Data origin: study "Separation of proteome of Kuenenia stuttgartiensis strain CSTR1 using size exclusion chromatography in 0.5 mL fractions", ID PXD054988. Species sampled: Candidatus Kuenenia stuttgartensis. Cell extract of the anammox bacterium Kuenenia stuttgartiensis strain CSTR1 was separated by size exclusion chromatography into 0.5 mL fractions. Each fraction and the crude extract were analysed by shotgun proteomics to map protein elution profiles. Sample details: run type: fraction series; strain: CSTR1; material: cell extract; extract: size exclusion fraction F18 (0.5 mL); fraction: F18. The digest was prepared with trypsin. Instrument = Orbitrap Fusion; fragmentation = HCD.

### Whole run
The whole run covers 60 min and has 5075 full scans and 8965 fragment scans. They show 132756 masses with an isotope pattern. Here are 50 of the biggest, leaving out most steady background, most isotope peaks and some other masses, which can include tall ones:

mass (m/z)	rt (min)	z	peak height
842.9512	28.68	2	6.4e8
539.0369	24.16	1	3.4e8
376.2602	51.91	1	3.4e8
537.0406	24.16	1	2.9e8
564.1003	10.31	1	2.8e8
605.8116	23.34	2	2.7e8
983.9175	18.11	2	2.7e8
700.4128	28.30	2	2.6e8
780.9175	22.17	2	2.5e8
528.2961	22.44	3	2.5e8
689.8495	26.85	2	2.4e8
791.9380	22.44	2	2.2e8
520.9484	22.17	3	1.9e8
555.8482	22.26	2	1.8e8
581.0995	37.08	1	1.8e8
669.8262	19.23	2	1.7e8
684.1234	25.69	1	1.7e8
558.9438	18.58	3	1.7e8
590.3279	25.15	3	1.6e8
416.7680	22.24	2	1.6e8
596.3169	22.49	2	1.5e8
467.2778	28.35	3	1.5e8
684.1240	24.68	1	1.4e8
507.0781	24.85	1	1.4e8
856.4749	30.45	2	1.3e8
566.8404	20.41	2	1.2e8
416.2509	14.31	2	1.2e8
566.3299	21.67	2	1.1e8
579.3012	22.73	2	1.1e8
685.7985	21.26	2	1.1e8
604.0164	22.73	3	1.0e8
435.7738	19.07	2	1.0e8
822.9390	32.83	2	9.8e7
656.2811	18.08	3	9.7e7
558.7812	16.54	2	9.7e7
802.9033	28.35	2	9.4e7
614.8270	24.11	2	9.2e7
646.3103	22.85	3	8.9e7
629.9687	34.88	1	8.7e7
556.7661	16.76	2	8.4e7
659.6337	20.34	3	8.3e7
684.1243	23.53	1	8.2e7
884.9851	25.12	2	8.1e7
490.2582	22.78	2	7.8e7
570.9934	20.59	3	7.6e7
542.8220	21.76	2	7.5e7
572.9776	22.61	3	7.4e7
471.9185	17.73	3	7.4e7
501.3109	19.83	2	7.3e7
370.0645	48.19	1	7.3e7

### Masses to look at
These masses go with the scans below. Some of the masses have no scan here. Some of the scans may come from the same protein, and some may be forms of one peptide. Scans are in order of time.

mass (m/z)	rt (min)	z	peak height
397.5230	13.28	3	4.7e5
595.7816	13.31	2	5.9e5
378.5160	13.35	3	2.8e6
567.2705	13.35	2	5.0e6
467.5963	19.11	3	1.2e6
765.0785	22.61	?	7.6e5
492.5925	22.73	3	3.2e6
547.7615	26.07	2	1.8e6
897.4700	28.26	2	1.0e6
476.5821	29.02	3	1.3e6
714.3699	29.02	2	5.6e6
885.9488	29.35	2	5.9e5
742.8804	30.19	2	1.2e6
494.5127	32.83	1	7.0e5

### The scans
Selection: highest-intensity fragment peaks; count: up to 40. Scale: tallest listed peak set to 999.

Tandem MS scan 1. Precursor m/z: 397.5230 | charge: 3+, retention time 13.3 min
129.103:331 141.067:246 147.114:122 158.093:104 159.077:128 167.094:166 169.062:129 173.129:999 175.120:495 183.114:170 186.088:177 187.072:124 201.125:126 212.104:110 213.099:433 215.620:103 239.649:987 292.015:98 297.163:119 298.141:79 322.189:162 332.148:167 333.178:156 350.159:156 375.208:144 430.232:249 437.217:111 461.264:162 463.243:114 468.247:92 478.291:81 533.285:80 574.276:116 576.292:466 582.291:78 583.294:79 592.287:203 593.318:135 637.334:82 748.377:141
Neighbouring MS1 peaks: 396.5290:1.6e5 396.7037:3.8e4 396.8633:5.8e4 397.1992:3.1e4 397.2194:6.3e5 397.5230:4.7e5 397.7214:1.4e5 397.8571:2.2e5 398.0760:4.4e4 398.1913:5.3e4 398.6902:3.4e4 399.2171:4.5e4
Interpretation: ANADAGVEIHH[Carbamidomethyl]
Posterior probability: 0.85
Also possible: none
From: Hydroxylamine oxidoreductase (hao, Q1PX48, Kuenenia stuttgartiensis)
Interpreted peaks: 213.099 y1; 350.159 y2; 463.243 y3; 592.287 y4; 748.377 y6; 186.088 b2; 332.148 y2-H2O; 574.276 y4-H2O; 169.062 b2-NH3; 158.093 a2

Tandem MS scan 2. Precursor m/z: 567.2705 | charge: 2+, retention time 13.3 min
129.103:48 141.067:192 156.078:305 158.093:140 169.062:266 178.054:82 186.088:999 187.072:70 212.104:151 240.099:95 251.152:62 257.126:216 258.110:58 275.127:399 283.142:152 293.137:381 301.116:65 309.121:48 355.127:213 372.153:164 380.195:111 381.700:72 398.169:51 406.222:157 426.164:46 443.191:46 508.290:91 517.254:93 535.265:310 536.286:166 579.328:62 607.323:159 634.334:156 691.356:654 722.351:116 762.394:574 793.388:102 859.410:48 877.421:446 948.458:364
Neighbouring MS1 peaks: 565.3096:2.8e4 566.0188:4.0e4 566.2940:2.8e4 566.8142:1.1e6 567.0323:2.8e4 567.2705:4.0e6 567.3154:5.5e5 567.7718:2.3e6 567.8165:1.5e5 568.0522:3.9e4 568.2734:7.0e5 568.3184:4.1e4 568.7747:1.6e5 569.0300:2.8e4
Against scan 1, this peptide measures about 57.02 Da lighter. Recurring here: scan 1's b2. Moved by the same mass: scan 1's y1 to 156.078, y2 to 293.137, y3 to 406.222, y4 to 535.265, y6 to 691.356.
Interpretation: ANADAGVEIHH
Posterior probability: 0.99
Also possible: none
From: Hydroxylamine oxidoreductase (hao, Q1PX48, Kuenenia stuttgartiensis)
Interpreted peaks: 156.078 y1; 293.137 y2; 406.222 y3; 535.265 y4; 634.334 y5; 691.356 y6; 762.394 y7; 381.700 y7++; 877.421 y8; 948.458 y9; 186.088 b2; 257.126 b3; 372.153 b4; 443.191 b5; 275.127 y2-H2O; 517.254 y4-H2O; 859.410 y8-H2O; 169.062 b2-NH3; 240.099 b3-NH3; 355.127 b4-NH3; 426.164 b5-NH3; 158.093 a2; 187.072 internal-AD; 251.152 internal-IH; 258.110 internal-ADA; 301.116 internal-NAD; 380.195 internal-EIH

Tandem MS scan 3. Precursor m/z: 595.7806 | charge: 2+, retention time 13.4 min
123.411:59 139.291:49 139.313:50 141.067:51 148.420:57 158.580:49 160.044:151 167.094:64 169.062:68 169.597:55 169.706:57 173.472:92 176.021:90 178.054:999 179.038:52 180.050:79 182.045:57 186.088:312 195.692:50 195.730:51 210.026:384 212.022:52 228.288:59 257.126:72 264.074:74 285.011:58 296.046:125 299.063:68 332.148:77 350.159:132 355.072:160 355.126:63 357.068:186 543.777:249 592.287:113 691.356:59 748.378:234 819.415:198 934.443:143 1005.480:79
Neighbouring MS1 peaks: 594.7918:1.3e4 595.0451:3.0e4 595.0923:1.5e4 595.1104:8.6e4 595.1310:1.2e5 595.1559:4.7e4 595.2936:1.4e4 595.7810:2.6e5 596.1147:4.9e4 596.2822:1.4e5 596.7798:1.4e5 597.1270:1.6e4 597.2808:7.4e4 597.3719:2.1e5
Interpretation: ANADAGVEIH[Carbamidomethyl]H
Posterior probability: 0.40
Also possible: ANADAGVEIHH[Carbamidomethyl], 0.35
From: Hydroxylamine oxidoreductase (hao, Q1PX48, Kuenenia stuttgartiensis), if the peptide is right
Interpreted peaks (best match): 350.159 y2; 592.287 y4; 691.356 y5; 748.378 y6; 819.415 y7; 934.443 y8; 1005.480 y9; 186.088 b2; 257.126 b3; 332.148 y2-H2O; 169.062 b2-NH3; 355.126 b4-NH3

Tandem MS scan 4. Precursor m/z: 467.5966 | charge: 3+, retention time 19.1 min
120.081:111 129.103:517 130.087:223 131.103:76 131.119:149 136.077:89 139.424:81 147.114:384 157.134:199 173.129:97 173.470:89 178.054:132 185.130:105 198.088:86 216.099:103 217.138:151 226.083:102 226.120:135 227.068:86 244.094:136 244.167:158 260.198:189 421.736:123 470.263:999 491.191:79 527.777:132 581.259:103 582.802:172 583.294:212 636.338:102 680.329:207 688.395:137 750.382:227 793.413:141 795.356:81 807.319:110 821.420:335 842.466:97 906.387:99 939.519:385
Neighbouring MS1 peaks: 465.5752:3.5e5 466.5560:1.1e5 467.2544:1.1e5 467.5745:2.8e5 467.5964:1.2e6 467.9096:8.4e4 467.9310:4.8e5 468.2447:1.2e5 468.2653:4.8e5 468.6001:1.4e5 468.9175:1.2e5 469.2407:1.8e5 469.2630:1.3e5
Interpretation: NELNSIKNEVIK
Posterior probability: 0.75
Also possible: none
From: Putative desampylase (KsCSTR_29700, Q1Q5P4, Kuenenia stuttgartiensis), if the peptide is right
Interpreted peaks: 147.114 y1; 260.198 y2; 244.094 b2; 129.103 y1-H2O; 130.087 y1-NH3; 226.083 b2-H2O; 227.068 b2-NH3; 216.099 a2

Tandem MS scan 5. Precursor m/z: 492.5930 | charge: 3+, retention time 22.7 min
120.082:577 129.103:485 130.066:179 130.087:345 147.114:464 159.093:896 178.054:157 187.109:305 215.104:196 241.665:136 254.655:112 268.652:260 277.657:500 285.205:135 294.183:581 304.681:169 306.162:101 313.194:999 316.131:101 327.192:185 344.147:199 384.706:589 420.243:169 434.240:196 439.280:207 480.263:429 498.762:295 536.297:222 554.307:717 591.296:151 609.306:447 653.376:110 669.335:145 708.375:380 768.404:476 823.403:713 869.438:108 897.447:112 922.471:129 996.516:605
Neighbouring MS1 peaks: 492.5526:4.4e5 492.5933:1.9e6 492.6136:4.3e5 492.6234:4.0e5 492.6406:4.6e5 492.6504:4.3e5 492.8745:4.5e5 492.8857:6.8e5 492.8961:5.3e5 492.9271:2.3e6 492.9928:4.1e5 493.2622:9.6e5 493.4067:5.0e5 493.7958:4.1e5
Interpretation: RKPGDVDVEWFK
Posterior probability: 0.99
Also possible: none
From: Hydroxylamine oxidoreductase (hao, Q1PX48, Kuenenia stuttgartiensis)
Interpreted peaks: 147.114 y1; 294.183 y2; 480.263 y3; 609.306 y4; 708.375 y5; 823.403 y6; 922.471 y7; 285.205 b2; 439.280 b4; 554.307 b5; 277.657 b5++; 653.376 b6; 327.192 b6++; 768.404 b7; 384.706 b7++; 434.240 b8++; 996.516 b9; 498.762 b9++; 129.103 y1-H2O; 130.087 y1-NH3; 591.296 y4-H2O; 536.297 b5-H2O; 268.652 b5-H2O++; 187.109 internal-DV-CO; 215.104 internal-DV; 316.131 internal-EW; 344.147 internal-DVE; 120.082 Imm-F; 159.093 Imm-W

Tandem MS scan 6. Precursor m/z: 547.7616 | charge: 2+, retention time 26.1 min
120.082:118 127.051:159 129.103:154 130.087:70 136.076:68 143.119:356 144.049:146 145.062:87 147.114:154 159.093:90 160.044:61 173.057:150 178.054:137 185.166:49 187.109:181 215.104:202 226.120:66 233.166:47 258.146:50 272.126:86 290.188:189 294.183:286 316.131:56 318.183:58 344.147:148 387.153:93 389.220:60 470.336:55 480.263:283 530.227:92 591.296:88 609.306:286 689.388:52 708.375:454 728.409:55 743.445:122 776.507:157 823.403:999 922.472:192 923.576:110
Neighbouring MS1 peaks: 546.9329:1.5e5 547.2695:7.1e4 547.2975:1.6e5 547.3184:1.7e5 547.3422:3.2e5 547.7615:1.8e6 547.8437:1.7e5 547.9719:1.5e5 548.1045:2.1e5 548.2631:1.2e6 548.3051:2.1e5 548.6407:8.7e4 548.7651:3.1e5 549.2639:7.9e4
Relative to scan 5, the neutral mass is about 381.25 Da lighter. The peaks in common include that scan's y1, y2, y3, y4, y5, y6 and y7. Moved by the same mass: scan 5's b5 to 173.057 (b2 here), b6 to 272.126 (b3 here), b7 to 387.153 (b4 here).
Interpretation: GDVDVEWFK
Posterior probability: 0.99
Also possible: none
From: Hydroxylamine oxidoreductase (hao, Q1PX48, Kuenenia stuttgartiensis)
Interpreted peaks: 147.114 y1; 294.183 y2; 480.263 y3; 609.306 y4; 708.375 y5; 823.403 y6; 922.472 y7; 173.057 b2; 272.126 b3; 387.153 b4; 129.103 y1-H2O; 130.087 y1-NH3; 591.296 y4-H2O; 145.062 a2; 187.109 internal-DV-CO; 215.104 internal-DV; 316.131 internal-EW; 344.147 internal-DVE; 530.227 internal-DVEW; 120.082 Imm-F; 159.093 Imm-W

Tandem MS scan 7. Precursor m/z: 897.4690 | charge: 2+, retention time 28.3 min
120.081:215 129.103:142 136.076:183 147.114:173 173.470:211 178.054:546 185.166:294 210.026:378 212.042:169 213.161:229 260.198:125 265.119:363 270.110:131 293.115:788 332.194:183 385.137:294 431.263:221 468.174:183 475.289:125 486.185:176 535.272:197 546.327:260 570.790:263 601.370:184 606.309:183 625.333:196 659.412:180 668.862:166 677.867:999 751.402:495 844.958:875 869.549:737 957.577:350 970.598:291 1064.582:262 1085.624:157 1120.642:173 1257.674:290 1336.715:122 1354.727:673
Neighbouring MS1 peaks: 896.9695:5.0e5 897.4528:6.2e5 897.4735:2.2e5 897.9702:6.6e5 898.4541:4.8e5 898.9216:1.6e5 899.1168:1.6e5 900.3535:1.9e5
Interpretation: VLEDDTYGSVIAVVANK with an M+1 precursor
Posterior probability: 0.99
Also possible: none
From: Uncharacterized protein (KsCSTR_18670, A0A6G7GNX9, Kuenenia stuttgartiensis)
Interpreted peaks: 147.114 y1; 332.194 y3; 431.263 y4; 601.370 y6; 957.577 y10; 1120.642 y11; 1336.715 y13; 668.862 y13++; 213.161 b2; 129.103 y1-H2O; 185.166 a2; 136.076 Imm-Y

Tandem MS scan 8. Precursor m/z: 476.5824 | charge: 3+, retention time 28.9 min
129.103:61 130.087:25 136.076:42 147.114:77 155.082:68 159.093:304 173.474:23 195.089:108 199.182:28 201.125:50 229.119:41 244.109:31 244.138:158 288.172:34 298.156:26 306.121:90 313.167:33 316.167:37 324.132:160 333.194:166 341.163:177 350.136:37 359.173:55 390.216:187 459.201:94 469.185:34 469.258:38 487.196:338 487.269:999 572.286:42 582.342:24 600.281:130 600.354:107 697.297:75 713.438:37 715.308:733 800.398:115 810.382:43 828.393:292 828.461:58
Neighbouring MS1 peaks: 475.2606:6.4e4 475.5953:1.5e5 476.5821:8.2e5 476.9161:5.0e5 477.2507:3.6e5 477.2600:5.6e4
Interpretation: HGEYLDLLPGWK
Posterior probability: 0.99
Also possible: none
From: Hydroxylamine oxidoreductase (hao, Q1PX48, Kuenenia stuttgartiensis)
Interpreted peaks: 147.114 y1; 333.194 y2; 390.216 y3; 487.269 y4; 244.138 y4++; 600.354 y5; 713.438 y6; 828.461 y7; 195.089 b2; 324.132 b3; 487.196 b4; 600.281 b5; 715.308 b6; 828.393 b7; 129.103 y1-H2O; 130.087 y1-NH3; 316.167 y2-NH3; 469.258 y4-H2O; 306.121 b3-H2O; 469.185 b4-H2O; 697.297 b6-H2O; 810.382 b7-H2O; 459.201 a4; 572.286 a5; 800.398 a7; 155.082 internal-PG; 201.125 internal-LD-CO; 229.119 internal-LD; 244.109 internal-GW; 341.163 internal-PGW; 350.136 internal-GEY; 136.076 Imm-Y; 159.093 Imm-W

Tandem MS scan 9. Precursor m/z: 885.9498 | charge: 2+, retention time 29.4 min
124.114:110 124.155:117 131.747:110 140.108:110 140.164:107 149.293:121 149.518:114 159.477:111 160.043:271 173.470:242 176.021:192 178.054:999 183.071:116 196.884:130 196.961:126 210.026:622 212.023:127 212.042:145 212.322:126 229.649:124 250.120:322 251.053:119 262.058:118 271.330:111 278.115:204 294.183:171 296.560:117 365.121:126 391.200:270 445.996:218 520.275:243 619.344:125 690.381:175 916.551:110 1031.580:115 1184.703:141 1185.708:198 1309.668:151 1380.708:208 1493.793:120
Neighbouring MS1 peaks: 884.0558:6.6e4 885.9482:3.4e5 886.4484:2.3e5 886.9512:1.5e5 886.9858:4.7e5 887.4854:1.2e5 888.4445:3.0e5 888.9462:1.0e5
Interpretation: NYLADYDLLAVSANTK
Posterior probability: 0.99
Also possible: none
From: Uncharacterized protein (KsCSTR_18670, A0A6G7GNX9, Kuenenia stuttgartiensis)
Interpreted peaks: 520.275 y5; 619.344 y6; 690.381 y7; 916.551 y9; 1031.580 y10; 1309.668 y12; 1380.708 y13; 1493.793 y14; 278.115 b2; 391.200 b3; 250.120 a2

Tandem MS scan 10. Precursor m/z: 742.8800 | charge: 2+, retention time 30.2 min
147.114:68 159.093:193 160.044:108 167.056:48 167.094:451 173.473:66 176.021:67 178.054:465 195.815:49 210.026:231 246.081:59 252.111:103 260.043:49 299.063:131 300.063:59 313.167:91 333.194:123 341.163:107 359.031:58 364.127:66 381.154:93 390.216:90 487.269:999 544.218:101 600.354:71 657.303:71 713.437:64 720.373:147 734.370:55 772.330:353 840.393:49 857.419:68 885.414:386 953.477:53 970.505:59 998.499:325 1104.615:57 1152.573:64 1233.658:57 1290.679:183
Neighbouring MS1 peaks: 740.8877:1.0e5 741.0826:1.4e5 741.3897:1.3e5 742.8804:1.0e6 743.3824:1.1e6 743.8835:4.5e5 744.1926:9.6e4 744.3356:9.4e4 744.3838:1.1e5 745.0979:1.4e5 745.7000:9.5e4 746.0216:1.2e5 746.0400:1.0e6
Relative to scan 8, this peptide measures about 57.02 Da heavier. Recurring here: scan 8's y1, y2, y3, y4, y5 and y6. Shifted by that mass: that scan's b2 to 252.111, b3 to 381.154, b4 to 544.218, b5 to 657.303, b6 to 772.330.
Interpretation: [Carbamidomethyl]-HGEYLDLLPGWK
Posterior probability: 0.65
Also possible: H[Carbamidomethyl]GEYLDLLPGWK, 0.25
From: Hydroxylamine oxidoreductase (hao, Q1PX48, Kuenenia stuttgartiensis)
Interpreted peaks (best match): 147.114 y1; 333.194 y2; 390.216 y3; 487.269 y4; 600.354 y5; 713.437 y6; 1104.615 y9; 1233.658 y10; 1290.679 y11; 252.111 b2; 381.154 b3; 544.218 b4; 657.303 b5; 772.330 b6; 885.414 b7; 998.499 b8; 1152.573 b10; 167.094 a1; 857.419 a7; 970.505 a8; 734.370 precursor-NH3++; 341.163 internal-PGW; 159.093 Imm-W

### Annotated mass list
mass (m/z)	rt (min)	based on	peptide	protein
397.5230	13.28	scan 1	ANADAGVEIHH[Carbamidomethyl]	hao
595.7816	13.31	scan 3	ANADAGVEIH[Carbamidomethyl]H (only a guess)	hao, if the peptide is right
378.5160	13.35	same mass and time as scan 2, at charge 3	ANADAGVEIHH	hao
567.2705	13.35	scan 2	ANADAGVEIHH	hao
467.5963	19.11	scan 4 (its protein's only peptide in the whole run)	NELNSIKNEVIK (uncertain)	Putative desampylase (Q1Q5P4), if the peptide is right (rests on one peptide)
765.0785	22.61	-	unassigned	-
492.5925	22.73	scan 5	RKPGDVDVEWFK	hao
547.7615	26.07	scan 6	GDVDVEWFK	hao
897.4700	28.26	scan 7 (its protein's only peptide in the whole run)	VLEDDTYGSVIAVVANK with an M+1 precursor	Uncharacterized protein (A0A6G7GNX9) (rests on one peptide)
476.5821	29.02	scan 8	HGEYLDLLPGWK	hao
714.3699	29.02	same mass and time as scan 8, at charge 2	HGEYLDLLPGWK	hao
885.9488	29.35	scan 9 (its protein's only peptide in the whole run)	NYLADYDLLAVSANTK	Uncharacterized protein (A0A6G7GNX9) (rests on one peptide)
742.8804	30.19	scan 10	[Carbamidomethyl]-HGEYLDLLPGWK (site uncertain)	hao
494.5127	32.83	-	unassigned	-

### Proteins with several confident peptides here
- Scans 1, 2, 5, 6, 8 and 10: 4 peptides of Hydroxylamine oxidoreductase (hao, Q1PX48, Kuenenia stuttgartiensis). These scans cover residues 495-518 and 526-536 of its 536 residues. Scan 3 may belong here too.
- Scans 7 and 9: 2 peptides of Uncharacterized protein (KsCSTR_18670, A0A6G7GNX9, Kuenenia stuttgartiensis). These scans cover residues 4-19 and 400-416 of its 422 residues.